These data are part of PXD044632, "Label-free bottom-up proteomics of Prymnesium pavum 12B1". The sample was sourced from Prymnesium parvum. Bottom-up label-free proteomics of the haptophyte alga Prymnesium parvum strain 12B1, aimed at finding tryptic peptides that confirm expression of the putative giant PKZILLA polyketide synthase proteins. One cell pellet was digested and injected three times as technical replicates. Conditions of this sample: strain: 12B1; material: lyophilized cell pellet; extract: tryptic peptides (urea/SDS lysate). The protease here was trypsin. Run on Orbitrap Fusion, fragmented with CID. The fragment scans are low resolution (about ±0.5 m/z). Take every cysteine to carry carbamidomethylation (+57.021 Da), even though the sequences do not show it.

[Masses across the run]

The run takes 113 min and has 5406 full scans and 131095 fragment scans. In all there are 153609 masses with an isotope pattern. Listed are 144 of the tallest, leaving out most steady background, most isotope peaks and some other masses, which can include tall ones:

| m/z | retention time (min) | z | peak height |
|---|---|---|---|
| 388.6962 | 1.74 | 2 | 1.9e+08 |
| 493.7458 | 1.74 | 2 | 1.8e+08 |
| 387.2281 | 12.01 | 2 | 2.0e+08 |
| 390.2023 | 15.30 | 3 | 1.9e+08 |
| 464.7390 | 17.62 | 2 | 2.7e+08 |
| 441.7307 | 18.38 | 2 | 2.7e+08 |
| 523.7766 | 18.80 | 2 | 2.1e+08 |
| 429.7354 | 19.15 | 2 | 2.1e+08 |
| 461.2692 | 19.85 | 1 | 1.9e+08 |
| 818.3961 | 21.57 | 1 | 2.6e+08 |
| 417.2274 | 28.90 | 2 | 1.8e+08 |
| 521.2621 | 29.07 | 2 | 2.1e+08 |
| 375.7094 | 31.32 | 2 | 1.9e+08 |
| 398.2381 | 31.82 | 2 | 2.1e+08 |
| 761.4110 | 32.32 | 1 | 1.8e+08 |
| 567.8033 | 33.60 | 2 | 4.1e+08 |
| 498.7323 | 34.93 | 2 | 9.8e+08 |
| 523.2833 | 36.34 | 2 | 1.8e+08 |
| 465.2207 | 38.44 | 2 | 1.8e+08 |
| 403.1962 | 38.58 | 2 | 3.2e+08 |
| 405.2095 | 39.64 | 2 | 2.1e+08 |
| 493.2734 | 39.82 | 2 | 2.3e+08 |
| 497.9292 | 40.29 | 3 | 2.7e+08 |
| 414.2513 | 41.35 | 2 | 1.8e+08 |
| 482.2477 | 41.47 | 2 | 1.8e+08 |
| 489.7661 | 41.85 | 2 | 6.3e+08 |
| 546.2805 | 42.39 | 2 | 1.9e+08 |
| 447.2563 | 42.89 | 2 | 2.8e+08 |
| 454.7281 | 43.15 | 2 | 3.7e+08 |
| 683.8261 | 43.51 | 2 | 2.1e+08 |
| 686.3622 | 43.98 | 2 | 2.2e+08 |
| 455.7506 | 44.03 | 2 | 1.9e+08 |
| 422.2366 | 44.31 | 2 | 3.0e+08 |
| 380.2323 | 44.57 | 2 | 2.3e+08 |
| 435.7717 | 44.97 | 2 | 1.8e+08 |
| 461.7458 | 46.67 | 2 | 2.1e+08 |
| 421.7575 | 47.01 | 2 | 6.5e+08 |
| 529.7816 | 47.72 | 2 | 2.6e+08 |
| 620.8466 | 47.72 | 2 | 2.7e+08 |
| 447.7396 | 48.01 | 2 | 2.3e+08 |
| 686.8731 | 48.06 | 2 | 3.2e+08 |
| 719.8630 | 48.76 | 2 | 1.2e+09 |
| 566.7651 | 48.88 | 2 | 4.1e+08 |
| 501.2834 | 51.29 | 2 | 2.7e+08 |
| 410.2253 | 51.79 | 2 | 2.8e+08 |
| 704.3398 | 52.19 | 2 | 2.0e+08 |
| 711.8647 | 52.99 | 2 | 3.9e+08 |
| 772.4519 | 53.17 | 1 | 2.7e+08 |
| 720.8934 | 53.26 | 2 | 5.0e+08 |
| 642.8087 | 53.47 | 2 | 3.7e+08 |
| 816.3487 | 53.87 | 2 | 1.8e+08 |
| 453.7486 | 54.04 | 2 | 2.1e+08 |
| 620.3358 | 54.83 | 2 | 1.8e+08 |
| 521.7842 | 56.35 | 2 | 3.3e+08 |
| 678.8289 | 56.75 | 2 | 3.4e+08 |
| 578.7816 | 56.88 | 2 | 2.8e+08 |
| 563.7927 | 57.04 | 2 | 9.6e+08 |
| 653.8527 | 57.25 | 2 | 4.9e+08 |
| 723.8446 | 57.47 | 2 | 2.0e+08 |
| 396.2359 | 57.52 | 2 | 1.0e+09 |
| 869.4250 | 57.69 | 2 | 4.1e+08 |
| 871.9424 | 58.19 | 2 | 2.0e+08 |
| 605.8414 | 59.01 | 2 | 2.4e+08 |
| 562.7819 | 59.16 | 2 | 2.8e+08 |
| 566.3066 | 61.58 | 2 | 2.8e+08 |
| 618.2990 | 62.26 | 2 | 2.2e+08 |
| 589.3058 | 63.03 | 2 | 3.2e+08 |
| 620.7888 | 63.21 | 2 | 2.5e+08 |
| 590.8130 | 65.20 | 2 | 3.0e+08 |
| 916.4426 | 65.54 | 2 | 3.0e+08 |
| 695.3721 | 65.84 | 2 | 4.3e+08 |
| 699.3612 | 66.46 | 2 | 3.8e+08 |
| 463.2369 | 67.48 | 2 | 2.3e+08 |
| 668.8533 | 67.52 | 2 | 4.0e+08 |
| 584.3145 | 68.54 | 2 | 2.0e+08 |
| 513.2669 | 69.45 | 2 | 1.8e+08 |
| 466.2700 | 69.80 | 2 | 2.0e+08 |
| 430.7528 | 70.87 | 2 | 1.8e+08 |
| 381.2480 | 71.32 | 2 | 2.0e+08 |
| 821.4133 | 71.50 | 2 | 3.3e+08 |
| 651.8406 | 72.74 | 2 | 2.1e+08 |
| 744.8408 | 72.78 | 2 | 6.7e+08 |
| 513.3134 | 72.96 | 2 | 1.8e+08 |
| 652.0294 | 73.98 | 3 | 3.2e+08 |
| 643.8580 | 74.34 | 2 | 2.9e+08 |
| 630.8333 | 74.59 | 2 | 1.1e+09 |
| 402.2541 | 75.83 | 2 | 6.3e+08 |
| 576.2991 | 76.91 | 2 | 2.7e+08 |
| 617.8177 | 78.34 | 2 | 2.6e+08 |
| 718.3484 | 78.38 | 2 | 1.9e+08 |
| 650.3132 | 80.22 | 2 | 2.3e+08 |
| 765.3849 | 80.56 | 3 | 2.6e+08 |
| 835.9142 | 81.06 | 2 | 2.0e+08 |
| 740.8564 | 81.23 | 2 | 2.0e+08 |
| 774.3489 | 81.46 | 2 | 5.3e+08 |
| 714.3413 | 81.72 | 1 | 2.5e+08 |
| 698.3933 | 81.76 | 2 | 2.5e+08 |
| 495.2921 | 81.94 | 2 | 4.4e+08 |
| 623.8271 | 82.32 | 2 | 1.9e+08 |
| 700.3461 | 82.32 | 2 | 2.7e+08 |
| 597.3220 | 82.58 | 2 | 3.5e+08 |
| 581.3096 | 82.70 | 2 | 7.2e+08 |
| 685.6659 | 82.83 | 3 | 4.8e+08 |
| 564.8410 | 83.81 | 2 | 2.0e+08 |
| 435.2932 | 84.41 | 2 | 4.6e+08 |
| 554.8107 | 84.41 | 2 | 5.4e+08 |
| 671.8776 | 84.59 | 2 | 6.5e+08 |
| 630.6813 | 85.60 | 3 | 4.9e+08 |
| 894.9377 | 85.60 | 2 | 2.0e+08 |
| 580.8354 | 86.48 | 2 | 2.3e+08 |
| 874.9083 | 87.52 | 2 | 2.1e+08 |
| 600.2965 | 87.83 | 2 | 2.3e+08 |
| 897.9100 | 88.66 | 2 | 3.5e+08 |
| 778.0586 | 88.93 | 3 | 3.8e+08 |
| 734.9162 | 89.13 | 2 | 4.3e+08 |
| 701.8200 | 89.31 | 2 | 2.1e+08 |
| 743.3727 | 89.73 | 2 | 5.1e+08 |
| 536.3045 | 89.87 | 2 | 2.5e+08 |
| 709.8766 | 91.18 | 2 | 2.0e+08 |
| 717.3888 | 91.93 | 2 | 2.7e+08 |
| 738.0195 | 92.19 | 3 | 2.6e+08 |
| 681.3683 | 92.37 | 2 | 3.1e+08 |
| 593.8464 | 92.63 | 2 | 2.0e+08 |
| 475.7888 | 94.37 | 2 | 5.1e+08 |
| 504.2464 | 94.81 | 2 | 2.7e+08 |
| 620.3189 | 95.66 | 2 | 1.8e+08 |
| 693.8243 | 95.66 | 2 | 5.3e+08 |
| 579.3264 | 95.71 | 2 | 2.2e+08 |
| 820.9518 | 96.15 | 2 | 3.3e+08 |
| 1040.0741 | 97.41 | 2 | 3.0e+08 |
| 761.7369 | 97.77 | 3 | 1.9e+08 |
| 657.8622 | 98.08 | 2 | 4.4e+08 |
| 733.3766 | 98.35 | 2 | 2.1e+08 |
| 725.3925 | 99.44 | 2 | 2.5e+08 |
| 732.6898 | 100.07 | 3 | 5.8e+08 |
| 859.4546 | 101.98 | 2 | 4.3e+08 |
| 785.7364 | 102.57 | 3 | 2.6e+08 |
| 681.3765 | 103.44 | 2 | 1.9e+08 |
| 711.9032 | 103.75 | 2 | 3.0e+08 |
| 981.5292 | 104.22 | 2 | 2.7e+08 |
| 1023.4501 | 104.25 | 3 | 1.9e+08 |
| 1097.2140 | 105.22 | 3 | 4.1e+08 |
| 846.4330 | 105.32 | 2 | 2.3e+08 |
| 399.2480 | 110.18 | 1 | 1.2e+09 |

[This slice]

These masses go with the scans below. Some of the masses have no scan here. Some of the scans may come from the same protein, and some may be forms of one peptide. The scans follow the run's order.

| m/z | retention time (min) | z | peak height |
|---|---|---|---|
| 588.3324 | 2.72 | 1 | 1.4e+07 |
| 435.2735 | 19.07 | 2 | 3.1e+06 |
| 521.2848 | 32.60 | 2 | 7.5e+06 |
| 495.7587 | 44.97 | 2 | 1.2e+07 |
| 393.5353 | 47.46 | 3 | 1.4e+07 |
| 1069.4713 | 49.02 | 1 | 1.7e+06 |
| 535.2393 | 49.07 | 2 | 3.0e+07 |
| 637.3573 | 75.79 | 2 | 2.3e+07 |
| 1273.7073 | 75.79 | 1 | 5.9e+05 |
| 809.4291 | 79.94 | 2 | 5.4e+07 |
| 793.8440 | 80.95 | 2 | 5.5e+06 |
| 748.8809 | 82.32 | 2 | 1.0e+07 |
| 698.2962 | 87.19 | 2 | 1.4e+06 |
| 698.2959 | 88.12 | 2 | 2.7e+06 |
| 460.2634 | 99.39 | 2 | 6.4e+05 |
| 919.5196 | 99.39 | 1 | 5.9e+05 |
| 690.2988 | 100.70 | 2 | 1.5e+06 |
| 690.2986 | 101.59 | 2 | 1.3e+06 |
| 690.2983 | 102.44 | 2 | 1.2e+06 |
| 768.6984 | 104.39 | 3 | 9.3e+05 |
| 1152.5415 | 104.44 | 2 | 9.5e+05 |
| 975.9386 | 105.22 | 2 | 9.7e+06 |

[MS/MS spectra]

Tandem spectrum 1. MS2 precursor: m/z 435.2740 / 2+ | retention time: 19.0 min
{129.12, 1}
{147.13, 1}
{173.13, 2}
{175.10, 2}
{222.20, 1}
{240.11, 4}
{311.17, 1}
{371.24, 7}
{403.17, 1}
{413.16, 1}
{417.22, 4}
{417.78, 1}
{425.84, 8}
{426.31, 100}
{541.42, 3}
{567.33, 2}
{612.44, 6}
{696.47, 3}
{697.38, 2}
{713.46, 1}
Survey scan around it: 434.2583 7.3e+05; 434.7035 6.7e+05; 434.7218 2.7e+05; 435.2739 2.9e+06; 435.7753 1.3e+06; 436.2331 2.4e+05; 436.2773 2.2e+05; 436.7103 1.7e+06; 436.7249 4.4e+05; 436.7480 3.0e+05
Call: EKAPLLAK (0.99)
Assignments:
  147.13 y1
  541.42 y5
  612.44 y6
  371.24 y7^2
  240.11 b2-H2O
  311.17 b3-H2O
  426.31 p-H2O^2

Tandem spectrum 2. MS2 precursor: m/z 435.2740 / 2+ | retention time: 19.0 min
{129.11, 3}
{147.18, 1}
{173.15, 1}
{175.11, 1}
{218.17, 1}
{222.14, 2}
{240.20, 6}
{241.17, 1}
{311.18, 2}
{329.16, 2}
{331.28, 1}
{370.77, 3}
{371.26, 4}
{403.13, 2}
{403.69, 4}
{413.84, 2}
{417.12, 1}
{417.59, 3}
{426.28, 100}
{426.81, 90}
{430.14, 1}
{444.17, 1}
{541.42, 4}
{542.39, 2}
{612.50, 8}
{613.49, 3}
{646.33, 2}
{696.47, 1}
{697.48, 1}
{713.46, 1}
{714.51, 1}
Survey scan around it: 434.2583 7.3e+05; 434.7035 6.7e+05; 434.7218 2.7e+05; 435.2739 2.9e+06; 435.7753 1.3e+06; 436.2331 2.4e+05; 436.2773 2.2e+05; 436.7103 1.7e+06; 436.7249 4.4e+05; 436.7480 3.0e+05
Same precursor as scan 1 and at about the same time. The peaks in common include scan 1's y5, y6 and y7^2.
Call: EKAPLLAK (0.99)
Assignments:
  541.42 y5
  612.50 y6
  370.77 y7^2
  129.11 y1-H2O
  240.20 b2-H2O
  542.39 y5 M+1
  613.49 y6 M+1

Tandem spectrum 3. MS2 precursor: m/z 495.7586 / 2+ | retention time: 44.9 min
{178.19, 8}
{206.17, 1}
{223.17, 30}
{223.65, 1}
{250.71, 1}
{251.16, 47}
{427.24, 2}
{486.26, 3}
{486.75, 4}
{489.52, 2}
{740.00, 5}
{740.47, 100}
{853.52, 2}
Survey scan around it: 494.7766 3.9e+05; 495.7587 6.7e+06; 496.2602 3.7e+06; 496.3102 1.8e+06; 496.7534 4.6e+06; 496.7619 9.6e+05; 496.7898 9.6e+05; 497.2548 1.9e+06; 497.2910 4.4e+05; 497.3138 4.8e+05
Call: HIPYTGFR (0.90)
Assignments:
  740.47 y6
  251.16 b2
  223.17 a2
  486.75 p-H2O^2

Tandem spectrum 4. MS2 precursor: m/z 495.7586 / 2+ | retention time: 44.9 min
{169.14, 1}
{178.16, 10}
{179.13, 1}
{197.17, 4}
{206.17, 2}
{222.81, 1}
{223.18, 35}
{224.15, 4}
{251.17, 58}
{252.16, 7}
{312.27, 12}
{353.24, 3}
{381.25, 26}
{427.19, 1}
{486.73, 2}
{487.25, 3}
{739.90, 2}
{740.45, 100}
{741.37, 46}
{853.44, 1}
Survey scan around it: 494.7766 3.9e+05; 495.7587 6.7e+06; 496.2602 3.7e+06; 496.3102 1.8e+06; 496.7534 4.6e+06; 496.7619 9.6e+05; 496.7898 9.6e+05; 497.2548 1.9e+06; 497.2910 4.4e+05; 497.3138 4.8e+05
Call: HIPYTGFR (0.90)
Assignments:
  740.45 y6
  251.17 b2
  223.18 a2
  741.37 y6 M+1

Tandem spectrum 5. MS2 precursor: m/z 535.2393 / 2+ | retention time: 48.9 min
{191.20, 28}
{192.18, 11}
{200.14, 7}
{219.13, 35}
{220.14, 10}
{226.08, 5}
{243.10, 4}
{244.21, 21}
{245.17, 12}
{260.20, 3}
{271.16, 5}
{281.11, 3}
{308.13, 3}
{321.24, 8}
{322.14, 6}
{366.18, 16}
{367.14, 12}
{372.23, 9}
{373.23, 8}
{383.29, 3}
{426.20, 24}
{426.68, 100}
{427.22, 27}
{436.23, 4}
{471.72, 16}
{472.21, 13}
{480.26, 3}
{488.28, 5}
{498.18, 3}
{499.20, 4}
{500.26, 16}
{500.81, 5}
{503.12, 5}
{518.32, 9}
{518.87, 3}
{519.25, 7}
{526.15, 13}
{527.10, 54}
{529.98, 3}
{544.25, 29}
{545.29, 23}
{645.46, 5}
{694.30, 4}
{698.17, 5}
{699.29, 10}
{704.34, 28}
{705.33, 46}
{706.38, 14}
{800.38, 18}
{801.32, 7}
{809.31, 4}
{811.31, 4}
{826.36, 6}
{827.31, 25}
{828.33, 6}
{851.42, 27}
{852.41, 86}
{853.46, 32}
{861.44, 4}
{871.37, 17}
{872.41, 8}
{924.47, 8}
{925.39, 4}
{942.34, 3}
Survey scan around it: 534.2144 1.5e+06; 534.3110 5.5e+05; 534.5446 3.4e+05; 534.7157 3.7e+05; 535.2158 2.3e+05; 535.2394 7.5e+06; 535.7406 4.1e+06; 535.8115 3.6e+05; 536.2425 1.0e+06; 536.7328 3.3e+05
Call: AFFCGDQPK (0.99)
Assignments:
  244.21 y2
  372.23 y3
  544.25 y5
  704.34 y6
  851.42 y7
  426.68 y7^2
  219.13 b2
  366.18 b3
  698.17 b6
  826.36 b7
  226.08 y2-H2O
  809.31 b7-NH3
  191.20 a2
  527.10 p-NH3^2

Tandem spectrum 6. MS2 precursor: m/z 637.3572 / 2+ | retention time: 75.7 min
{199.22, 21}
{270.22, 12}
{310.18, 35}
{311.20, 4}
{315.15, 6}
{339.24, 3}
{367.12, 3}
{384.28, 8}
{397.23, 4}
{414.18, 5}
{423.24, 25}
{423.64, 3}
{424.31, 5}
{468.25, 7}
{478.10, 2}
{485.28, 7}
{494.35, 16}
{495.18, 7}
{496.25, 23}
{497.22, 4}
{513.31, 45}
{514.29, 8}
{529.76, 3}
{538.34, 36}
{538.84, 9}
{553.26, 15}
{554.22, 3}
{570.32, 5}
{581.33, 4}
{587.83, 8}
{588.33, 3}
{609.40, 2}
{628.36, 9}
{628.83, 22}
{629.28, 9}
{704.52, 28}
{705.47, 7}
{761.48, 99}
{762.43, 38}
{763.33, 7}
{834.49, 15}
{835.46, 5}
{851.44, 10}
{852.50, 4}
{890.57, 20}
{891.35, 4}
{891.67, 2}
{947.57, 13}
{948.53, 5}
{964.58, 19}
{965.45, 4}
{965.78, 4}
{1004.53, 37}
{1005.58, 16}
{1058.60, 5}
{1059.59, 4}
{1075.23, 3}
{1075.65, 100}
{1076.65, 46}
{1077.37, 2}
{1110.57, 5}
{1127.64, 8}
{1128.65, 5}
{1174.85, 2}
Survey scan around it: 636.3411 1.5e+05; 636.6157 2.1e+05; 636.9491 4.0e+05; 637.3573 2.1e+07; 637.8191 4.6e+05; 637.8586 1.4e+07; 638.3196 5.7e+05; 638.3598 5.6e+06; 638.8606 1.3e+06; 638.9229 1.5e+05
Call: VVANEGPLALYK (0.99)
Assignments:
  310.18 y2
  423.24 y3
  494.35 y4
  704.52 y6
  761.48 y7
  890.57 y8
  1004.53 y9
  1075.65 y10
  538.34 y10^2
  587.83 y11^2
  199.22 b2
  270.22 b3
  384.28 b4
  513.31 b5
  570.32 b6
  851.44 b9
  964.58 b10
  1127.64 b11
  1058.60 y10-NH3
  496.25 b5-NH3
  553.26 b6-NH3
  834.49 b9-NH3
  947.57 b10-NH3
  1110.57 b11-NH3
  485.28 a5
  628.36 p-H2O^2
  495.18 y4 M+1
  497.22 b5-NH3 M+1
  514.29 b5 M+1
  554.22 b6-NH3 M+1
  705.47 y6 M+1
  762.43 y7 M+1
  835.46 b9-NH3 M+1
  852.50 b9 M+1
  948.53 b10-NH3 M+1
  965.45 b10 M+1
  1005.58 y9 M+1
  1076.65 y10 M+1
  1128.65 b11 M+1

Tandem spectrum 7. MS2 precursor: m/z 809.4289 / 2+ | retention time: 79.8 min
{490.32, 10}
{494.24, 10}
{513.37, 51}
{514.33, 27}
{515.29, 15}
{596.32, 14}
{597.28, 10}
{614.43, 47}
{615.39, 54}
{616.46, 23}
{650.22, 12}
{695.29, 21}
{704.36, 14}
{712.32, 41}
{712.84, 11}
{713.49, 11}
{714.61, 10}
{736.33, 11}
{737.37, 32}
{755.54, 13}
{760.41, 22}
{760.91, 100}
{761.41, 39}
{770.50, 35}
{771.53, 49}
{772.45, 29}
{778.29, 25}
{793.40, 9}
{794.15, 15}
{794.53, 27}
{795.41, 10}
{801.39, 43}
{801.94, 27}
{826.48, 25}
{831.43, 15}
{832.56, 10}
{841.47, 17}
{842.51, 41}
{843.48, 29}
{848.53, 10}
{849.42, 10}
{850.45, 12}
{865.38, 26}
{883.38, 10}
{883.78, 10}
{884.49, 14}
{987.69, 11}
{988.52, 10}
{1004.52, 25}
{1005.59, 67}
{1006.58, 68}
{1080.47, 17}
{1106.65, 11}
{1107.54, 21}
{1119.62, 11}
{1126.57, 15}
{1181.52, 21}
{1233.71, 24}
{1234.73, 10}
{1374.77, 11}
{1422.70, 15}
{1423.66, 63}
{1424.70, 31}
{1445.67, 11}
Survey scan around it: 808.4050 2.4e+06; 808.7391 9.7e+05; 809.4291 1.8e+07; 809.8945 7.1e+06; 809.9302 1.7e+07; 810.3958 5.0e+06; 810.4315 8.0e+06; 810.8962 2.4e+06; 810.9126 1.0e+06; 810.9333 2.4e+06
Call: TEGVGGLYAGVTPAVAR (0.90)
Assignments:
  513.37 y5
  614.43 y6
  713.49 y7
  770.50 y8
  841.47 y9
  848.53 b9
  596.32 b7-H2O
  1004.52 b11 or y10

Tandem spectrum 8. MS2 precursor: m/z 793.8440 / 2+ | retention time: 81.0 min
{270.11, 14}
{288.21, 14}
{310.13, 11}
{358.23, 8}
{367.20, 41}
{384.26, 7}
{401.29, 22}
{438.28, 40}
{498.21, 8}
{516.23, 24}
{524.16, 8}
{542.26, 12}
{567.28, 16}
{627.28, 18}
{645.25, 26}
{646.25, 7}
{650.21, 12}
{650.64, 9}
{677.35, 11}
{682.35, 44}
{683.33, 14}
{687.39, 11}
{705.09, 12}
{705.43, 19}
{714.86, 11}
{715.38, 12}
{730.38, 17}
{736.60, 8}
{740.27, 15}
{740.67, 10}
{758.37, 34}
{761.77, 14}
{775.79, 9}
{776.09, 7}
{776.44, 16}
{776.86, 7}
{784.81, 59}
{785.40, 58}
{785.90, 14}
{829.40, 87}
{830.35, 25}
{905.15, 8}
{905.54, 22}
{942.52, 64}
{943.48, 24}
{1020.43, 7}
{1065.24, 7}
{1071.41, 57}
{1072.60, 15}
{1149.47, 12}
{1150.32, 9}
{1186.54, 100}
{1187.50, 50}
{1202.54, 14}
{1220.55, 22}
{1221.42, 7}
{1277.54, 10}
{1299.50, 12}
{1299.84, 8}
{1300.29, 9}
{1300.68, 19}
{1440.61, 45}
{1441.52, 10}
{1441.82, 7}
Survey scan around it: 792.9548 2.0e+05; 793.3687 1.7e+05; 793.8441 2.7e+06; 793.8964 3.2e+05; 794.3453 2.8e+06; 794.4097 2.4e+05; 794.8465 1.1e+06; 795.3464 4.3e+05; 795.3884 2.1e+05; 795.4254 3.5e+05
Call: no reliable match

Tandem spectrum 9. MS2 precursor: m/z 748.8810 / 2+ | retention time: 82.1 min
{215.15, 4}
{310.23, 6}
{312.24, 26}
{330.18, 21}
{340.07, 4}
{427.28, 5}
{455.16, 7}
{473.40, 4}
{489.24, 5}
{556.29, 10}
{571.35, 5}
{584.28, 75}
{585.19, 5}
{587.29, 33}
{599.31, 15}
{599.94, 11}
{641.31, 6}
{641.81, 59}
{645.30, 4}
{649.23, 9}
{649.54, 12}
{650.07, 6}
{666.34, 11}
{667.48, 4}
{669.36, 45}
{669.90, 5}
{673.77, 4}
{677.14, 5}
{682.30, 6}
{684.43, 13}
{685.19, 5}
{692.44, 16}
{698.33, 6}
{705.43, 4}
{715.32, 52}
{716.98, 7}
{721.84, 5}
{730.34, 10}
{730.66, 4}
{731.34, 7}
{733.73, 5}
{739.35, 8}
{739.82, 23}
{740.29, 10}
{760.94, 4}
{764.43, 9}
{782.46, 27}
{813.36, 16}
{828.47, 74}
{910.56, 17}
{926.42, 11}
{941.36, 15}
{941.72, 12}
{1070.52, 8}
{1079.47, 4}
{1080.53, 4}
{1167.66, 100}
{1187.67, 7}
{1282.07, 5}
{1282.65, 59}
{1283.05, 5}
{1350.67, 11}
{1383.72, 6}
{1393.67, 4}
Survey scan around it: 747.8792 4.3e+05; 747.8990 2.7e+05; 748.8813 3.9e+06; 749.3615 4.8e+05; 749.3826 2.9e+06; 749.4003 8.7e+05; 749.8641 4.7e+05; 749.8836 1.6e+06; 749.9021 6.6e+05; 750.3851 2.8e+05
Call: ITDPEIIQNYYK (0.99)
Assignments:
  310.23 y2
  473.40 y3
  587.29 y4
  715.32 y5
  828.47 y6
  941.36 y7
  1070.52 y8
  1167.66 y9
  584.28 y9^2
  1282.65 y10
  641.81 y10^2
  1383.72 y11
  692.44 y11^2
  215.15 b2
  330.18 b3
  427.28 b4
  556.29 b5
  669.36 b6
  782.46 b7
  910.56 b8
  1187.67 b10
  1350.67 b11
  455.16 y3-H2O
  698.33 y5-NH3
  312.24 b3-H2O
  764.43 b7-H2O
  739.82 p-H2O^2

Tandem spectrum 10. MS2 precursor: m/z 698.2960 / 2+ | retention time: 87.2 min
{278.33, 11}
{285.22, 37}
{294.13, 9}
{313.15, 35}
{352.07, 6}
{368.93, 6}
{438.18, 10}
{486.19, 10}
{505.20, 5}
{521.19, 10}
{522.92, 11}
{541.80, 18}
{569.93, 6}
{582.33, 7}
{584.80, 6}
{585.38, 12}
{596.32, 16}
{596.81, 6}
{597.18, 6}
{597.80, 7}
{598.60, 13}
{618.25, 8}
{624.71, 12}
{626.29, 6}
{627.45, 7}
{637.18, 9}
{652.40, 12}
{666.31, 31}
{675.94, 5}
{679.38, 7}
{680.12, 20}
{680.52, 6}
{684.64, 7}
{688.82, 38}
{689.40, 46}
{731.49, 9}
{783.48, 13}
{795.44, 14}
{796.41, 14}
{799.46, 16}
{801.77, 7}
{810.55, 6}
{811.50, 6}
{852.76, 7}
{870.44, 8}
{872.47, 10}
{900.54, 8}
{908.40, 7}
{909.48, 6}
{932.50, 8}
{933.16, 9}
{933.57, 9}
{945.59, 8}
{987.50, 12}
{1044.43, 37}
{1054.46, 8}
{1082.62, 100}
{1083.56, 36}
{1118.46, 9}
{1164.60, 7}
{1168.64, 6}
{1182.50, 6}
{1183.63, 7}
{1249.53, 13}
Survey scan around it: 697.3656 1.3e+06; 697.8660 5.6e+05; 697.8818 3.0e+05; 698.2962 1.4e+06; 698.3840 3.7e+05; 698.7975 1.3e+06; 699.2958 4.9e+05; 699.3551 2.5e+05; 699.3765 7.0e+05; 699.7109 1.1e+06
Call: FGFGGMM(+15.99)M(+15.99)NIMK (0.65); else FGFGGM(+15.99)MM(+15.99)NIMK (0.15); else FGFGGMM(+15.99)MNIM(+15.99)K (0.10)
Assignments for the first candidate:
  278.33 y2
  505.20 y4
  652.40 y5
  799.46 y6
  987.50 y8
  1044.43 y9
  522.92 y9^2
  596.32 y10^2
  1118.46 b10
  1249.53 b11
  689.40 p-H2O^2

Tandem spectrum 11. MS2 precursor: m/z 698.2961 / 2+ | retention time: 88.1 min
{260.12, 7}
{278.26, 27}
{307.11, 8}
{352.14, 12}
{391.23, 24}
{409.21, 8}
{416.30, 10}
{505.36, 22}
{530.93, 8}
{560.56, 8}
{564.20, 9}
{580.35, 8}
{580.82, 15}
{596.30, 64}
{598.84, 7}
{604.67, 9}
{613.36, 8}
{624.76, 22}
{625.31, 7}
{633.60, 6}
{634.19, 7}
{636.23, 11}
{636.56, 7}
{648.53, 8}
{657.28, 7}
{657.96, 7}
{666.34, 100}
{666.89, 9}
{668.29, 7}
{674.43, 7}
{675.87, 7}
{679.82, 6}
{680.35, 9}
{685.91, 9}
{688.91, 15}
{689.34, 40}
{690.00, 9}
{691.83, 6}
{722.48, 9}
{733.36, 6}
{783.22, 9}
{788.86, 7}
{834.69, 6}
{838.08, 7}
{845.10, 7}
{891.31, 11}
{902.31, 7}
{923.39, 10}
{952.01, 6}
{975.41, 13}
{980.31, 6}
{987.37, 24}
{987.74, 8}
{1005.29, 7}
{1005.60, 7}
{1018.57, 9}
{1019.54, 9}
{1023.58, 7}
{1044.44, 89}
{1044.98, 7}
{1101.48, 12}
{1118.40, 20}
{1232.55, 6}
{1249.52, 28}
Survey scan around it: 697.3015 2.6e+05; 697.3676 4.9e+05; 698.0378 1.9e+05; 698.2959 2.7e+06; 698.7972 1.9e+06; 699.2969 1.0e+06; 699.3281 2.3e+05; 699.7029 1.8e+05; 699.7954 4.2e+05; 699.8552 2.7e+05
Call: FGFGGM(+15.99)M(+15.99)MNIMK (0.85); else FGFGGM(+15.99)MM(+15.99)NIMK (0.15)
Assignments for the first candidate:
  278.26 y2
  391.23 y3
  505.36 y4
  636.23 y5
  783.22 y6
  1044.44 y9
  596.30 y10^2
  624.76 y11^2
  352.14 b3
  409.21 b4
  613.36 b6
  891.31 b8
  1005.29 b9
  1118.40 b10
  1249.52 b11
  260.12 y2-H2O
  1101.48 b10-NH3
  1232.55 b11-NH3
  987.37 y8 or b9-H2O
  689.34 p-H2O^2

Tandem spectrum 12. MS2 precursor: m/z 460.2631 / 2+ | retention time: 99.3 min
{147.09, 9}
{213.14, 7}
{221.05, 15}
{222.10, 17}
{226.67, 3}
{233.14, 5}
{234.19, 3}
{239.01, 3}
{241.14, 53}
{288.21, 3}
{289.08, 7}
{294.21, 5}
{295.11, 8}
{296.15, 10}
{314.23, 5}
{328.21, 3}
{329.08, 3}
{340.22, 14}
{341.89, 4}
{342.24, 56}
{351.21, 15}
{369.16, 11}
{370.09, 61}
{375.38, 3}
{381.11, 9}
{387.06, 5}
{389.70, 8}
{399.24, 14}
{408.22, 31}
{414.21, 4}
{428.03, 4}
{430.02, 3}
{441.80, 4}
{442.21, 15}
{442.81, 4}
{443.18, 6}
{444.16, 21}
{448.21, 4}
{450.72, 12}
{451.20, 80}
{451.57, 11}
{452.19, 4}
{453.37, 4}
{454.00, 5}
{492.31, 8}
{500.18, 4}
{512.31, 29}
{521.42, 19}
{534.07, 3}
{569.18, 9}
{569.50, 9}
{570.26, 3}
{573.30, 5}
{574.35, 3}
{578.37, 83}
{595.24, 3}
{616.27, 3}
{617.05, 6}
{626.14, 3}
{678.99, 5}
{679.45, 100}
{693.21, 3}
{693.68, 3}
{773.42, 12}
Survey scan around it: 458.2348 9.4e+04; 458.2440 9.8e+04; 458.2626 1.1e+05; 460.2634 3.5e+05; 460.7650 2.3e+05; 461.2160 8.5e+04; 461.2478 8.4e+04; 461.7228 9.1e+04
Call: (+27.99)-IVTGIGGFK (0.90)
Assignments:
  147.09 y1
  294.21 y2
  351.21 y3
  408.22 y4
  521.42 y5
  578.37 y6
  679.45 y7
  340.22 y7^2
  389.70 y8^2
  241.14 b2
  342.24 b3
  399.24 b4
  512.31 b5
  773.42 b8
  213.14 a2
  314.23 a3
  451.20 p-H2O^2

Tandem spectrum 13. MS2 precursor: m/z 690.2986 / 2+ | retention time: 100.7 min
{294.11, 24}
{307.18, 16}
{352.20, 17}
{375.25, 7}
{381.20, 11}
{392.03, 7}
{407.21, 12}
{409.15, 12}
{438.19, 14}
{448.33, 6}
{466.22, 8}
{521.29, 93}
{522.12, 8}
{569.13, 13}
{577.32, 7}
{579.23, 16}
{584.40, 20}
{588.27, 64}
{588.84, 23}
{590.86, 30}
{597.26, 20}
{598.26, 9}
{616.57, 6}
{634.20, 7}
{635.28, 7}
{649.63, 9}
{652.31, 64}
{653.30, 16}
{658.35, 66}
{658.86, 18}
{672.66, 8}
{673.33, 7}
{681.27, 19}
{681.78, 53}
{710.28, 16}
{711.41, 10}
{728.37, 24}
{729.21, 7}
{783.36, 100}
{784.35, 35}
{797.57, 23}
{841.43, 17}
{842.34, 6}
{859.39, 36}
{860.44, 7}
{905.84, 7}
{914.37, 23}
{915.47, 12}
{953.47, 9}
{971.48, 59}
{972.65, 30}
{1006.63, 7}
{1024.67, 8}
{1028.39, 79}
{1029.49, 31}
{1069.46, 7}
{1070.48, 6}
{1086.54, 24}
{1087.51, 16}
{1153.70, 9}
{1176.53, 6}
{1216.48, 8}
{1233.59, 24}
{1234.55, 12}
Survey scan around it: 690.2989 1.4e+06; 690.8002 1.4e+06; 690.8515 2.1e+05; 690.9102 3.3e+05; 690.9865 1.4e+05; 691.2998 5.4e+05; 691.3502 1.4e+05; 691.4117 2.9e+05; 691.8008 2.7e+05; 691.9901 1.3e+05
Compared with scan 11, this peptide measures about 16.00 Da lighter. Recurring here: that scan's b3, b4 and y6. Moved by the same mass, divided by the ion's charge: that scan's b6 to 597.26, b11 to 1233.59, y9 to 1028.39, y10^2 to 588.27.
Call: FGFGGMMMNIM(+15.99)K (0.99)
Assignments:
  294.11 y2
  407.21 y3
  521.29 y4
  652.31 y5
  783.36 y6
  914.37 y7
  971.48 y8
  1028.39 y9
  588.27 y10^2
  352.20 b3
  409.15 b4
  466.22 b5
  597.26 b6
  728.37 b7
  859.39 b8
  1086.54 b10
  1233.59 b11
  635.28 y5-NH3
  953.47 y8-H2O
  448.33 b5-H2O
  579.23 b6-H2O
  710.28 b7-H2O
  1069.46 b10-NH3
  1216.48 b11-NH3
  381.20 a4
  438.19 a5
  681.78 p-H2O^2
  522.12 y4 M+1
  598.26 b6 M+1
  653.30 y5 M+1
  729.21 b7 M+1
  784.35 y6 M+1
  860.44 b8 M+1
  915.47 y7 M+1
  972.65 y8 M+1
  1029.49 y9 M+1
  1087.51 b10 M+1
  1234.55 b11 M+1

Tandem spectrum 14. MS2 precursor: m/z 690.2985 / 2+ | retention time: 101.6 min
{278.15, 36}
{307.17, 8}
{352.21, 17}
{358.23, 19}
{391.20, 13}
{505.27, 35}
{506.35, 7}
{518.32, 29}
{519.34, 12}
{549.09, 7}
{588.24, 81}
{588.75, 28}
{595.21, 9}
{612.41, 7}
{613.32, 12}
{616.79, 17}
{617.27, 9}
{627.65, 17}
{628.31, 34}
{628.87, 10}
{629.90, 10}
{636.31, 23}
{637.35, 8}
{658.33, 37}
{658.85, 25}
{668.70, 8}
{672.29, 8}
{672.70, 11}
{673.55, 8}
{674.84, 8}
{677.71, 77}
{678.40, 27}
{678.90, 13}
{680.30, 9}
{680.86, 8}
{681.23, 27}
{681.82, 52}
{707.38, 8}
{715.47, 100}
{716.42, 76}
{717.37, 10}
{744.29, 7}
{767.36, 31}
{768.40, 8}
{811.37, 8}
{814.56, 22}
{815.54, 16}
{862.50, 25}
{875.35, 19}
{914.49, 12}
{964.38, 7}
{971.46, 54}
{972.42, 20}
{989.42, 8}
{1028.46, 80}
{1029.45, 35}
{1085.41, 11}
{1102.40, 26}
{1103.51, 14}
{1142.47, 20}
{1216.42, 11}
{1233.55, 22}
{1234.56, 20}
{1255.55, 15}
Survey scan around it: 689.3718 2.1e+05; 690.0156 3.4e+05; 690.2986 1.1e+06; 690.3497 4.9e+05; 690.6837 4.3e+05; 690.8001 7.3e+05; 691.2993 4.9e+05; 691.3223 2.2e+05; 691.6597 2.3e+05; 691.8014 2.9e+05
The same precursor as scan 13. A modification may sit on another residue here, which would move the fragments between the two sites. Shared peaks include scan 13's b3, b11, y7, y8, y9 and y10^2.
Call: FGFGGM(+15.99)MMNIMK (0.99)
Assignments:
  278.15 y2
  505.27 y4
  636.31 y5
  767.36 y6
  914.49 y7
  971.46 y8
  1028.46 y9
  588.24 y10^2
  616.79 y11^2
  352.21 b3
  613.32 b6
  744.29 b7
  875.35 b8
  989.42 b9
  1102.40 b10
  1233.55 b11
  595.21 b6-H2O
  1085.41 b10-NH3
  1216.42 b11-NH3
  391.20 y3 or b4-H2O
  681.23 p-H2O^2
  506.35 y4 M+1
  637.35 y5 M+1
  768.40 y6 M+1
  972.42 y8 M+1
  1029.45 y9 M+1
  1103.51 b10 M+1
  1234.56 b11 M+1

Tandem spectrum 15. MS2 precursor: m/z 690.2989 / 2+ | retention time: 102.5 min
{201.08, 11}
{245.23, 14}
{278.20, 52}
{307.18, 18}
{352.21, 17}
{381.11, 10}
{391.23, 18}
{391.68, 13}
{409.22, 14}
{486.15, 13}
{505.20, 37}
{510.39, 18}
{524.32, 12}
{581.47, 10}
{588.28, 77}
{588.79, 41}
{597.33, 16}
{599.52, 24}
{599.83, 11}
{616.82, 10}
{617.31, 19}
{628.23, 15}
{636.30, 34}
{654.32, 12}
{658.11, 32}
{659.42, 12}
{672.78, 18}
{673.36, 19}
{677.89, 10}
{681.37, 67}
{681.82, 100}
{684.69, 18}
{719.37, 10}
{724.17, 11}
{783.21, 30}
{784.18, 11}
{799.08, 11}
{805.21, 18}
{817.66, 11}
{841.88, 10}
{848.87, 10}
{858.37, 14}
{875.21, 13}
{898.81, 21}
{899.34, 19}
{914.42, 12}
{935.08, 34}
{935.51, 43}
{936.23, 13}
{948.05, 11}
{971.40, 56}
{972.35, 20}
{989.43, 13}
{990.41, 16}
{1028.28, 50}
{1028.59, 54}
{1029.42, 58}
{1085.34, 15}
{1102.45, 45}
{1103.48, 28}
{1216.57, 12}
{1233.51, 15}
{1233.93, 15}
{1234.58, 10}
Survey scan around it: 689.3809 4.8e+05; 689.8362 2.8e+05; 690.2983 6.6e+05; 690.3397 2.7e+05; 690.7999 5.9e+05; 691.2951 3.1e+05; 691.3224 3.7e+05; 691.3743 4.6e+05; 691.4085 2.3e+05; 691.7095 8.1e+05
The same precursor as scan 13, but 2 min later. A modification may sit on another residue here, which would move the fragments between the two sites. The peaks in common include that scan's b4, b6, b11, y6, y7, y8, y9 and y10^2.
Call: FGFGGMM(+15.99)MNIMK (0.90); else FGFGGM(+15.99)MMNIMK (0.05)
Assignments for the first candidate:
  278.20 y2
  391.23 y3
  505.20 y4
  636.30 y5
  783.21 y6
  914.42 y7
  971.40 y8
  486.15 y8^2
  1028.59 y9
  588.28 y10^2
  616.82 y11^2
  352.21 b3
  409.22 b4
  597.33 b6
  875.21 b8
  989.43 b9
  1102.45 b10
  1233.51 b11
  1085.34 b10-NH3
  381.11 a4
  681.37 p-H2O^2
  784.18 y6 M+1
  1103.48 b10 M+1

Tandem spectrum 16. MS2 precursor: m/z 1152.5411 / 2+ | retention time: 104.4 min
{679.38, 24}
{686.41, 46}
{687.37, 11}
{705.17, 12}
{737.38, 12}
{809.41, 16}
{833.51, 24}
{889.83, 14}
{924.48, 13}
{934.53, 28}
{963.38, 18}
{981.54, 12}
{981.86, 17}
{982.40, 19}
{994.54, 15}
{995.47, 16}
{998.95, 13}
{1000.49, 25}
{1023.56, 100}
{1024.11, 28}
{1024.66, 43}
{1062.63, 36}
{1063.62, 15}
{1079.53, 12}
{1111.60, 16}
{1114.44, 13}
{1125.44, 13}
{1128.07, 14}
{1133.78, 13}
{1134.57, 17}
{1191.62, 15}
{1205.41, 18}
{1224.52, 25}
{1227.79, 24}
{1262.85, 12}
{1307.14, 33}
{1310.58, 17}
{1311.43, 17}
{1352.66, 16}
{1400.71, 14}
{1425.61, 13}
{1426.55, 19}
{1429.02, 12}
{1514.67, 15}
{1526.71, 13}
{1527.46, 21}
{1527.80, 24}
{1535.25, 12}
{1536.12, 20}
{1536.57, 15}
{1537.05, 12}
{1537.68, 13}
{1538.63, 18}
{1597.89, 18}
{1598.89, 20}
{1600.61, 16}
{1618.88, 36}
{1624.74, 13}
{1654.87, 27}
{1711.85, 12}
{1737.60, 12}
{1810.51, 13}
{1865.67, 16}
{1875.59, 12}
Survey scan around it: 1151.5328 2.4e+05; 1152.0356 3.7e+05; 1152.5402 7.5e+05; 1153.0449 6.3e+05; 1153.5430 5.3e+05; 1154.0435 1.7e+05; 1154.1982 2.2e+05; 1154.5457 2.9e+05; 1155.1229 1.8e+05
Call: FCLTGASSM(+15.99)AAEGATFPIDITK (0.90)
Assignments:
  686.41 y6
  833.51 y7
  934.53 y8
  1062.63 y10
  1191.62 y11
  1654.87 y16
  737.38 b7
  1618.88 b16
  1224.52 b12-H2O
  1352.66 b14-H2O
  687.37 y6 M+1
  1063.62 y10 M+1

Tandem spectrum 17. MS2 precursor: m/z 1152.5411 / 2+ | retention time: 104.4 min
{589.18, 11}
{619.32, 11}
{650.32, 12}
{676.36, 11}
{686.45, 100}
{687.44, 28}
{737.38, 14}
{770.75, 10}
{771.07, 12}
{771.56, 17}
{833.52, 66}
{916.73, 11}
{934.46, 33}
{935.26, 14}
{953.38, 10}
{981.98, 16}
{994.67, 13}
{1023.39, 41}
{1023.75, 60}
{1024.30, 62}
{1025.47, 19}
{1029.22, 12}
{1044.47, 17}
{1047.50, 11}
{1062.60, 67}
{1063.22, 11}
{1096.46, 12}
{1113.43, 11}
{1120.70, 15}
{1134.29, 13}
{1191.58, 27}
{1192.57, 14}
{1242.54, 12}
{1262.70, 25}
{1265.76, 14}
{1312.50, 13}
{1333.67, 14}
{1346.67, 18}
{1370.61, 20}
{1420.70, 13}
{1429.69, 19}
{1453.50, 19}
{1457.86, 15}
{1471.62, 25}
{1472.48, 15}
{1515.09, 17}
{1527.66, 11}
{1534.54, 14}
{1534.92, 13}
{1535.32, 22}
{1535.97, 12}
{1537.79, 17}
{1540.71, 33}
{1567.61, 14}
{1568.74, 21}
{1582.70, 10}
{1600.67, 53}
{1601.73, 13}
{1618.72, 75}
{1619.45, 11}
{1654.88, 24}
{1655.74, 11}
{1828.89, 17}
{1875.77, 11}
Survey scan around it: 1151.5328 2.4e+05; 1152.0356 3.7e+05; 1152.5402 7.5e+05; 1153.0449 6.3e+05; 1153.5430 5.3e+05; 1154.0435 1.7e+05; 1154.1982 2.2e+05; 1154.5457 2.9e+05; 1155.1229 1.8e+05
Same precursor as scan 16 and at about the same time. The peaks in common include scan 16's b7, b16, y6, y7, y8, y10, y11 and y16.
Call: FCLTGASSM(+15.99)AAEGATFPIDITK (0.99)
Assignments:
  686.45 y6
  833.52 y7
  934.46 y8
  1062.60 y10
  1191.58 y11
  1262.70 y12
  1333.67 y13
  1654.88 y16
  650.32 b6
  737.38 b7
  1113.43 b11
  1242.54 b12
  1370.61 b14
  1471.62 b15
  1618.72 b16
  1828.89 b18
  953.38 b9-H2O
  1600.67 b16-H2O
  687.44 y6 M+1
  1192.57 y11 M+1
  1472.48 b15 M+1
  1601.73 b16-H2O M+1
  1655.74 y16 M+1

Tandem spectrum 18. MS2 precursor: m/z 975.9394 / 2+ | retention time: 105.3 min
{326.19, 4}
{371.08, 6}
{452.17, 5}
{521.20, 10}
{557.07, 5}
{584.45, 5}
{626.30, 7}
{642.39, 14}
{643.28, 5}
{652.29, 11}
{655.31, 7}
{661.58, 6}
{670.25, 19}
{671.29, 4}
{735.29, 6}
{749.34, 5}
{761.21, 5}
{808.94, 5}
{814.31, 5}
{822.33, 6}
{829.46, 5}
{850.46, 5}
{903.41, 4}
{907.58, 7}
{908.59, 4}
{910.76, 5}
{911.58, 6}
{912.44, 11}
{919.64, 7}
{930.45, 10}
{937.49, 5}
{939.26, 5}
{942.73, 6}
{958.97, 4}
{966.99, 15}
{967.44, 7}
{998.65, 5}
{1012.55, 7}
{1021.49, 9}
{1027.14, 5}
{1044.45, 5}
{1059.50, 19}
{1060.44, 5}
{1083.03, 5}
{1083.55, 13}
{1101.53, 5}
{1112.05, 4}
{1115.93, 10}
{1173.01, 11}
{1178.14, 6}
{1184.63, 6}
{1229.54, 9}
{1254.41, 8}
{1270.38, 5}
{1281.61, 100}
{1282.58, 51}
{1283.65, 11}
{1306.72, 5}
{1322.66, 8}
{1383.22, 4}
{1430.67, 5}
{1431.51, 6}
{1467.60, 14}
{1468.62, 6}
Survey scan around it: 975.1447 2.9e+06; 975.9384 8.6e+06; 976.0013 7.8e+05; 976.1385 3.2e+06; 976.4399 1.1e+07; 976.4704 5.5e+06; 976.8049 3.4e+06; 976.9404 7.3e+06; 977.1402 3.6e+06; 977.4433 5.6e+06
Call: LPDGTWPYNGTLDCWR (0.99)
Assignments:
  521.20 y3
  850.46 y6
  1021.49 y8
  1281.61 y10
  1467.60 y11
  326.19 b3
  670.25 b6
  930.45 b8
  1044.45 b9
  1101.53 b10
  1430.67 b13
  652.29 b6-H2O
  912.44 b8-H2O
  1083.55 b10-H2O
  642.39 a6
  966.99 p-H2O^2
  671.29 b6 M+1
  1282.58 y10 M+1
  1468.62 y11 M+1

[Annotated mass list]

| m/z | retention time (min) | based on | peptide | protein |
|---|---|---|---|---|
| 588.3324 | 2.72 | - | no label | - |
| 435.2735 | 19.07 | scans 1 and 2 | EKAPLLAK | Mitochondrial carrier protein (A0AB34J5C6) |
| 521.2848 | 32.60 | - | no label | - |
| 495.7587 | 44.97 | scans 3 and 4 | HIPYTGFR | Mitochondrial carrier protein (A0AB34J5C6) |
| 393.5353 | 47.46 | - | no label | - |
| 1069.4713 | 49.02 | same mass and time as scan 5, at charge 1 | AFFCGDQPK | Mitochondrial carrier protein (A0AB34J5C6) |
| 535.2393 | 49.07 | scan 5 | AFFCGDQPK | Mitochondrial carrier protein (A0AB34J5C6) |
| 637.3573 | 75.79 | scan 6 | VVANEGPLALYK | Mitochondrial carrier protein (A0AB34J5C6) |
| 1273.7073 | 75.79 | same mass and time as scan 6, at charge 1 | VVANEGPLALYK | Mitochondrial carrier protein (A0AB34J5C6) |
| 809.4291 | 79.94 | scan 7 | TEGVGGLYAGVTPAVAR | Mitochondrial carrier protein (A0AB34J5C6) |
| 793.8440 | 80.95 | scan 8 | no label | - |
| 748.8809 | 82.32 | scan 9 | ITDPEIIQNYYK | Uncharacterized protein (A0AB34J1R2) |
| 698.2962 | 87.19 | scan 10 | FGFGGMM(+15.99)M(+15.99)NIMK (site uncertain) | Mitochondrial carrier protein (A0AB34J5C6) |
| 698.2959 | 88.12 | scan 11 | FGFGGM(+15.99)M(+15.99)MNIMK (site uncertain) | Mitochondrial carrier protein (A0AB34J5C6) |
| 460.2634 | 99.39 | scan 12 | (+27.99)-IVTGIGGFK | Mitochondrial carrier protein (A0AB34J5C6) |
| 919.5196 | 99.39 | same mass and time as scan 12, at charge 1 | (+27.99)-IVTGIGGFK | Mitochondrial carrier protein (A0AB34J5C6) |
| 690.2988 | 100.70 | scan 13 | FGFGGMMMNIM(+15.99)K | Mitochondrial carrier protein (A0AB34J5C6) |
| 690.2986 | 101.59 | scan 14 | FGFGGM(+15.99)MMNIMK | Mitochondrial carrier protein (A0AB34J5C6) |
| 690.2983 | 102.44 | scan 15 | FGFGGMM(+15.99)MNIMK (site uncertain) | Mitochondrial carrier protein (A0AB34J5C6) |
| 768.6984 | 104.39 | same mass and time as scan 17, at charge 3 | FCLTGASSM(+15.99)AAEGATFPIDITK | Mitochondrial carrier protein (A0AB34J5C6) |
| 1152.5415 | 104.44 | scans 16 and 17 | FCLTGASSM(+15.99)AAEGATFPIDITK | Mitochondrial carrier protein (A0AB34J5C6) |
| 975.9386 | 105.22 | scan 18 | LPDGTWPYNGTLDCWR | Mitochondrial carrier protein (A0AB34J5C6) |

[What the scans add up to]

- Scans 1, 2, 3, 4, 5, 6, 7, 10, 11, 12, 13, 14, 15, 16, 17 and 18: 9 peptides of Mitochondrial carrier protein (AB1Y20_003624, A0AB34J5C6). These scans cover residues 50-71, 87-123, 132-148, 280-295, 297-308 and 333-341 of its 341 residues.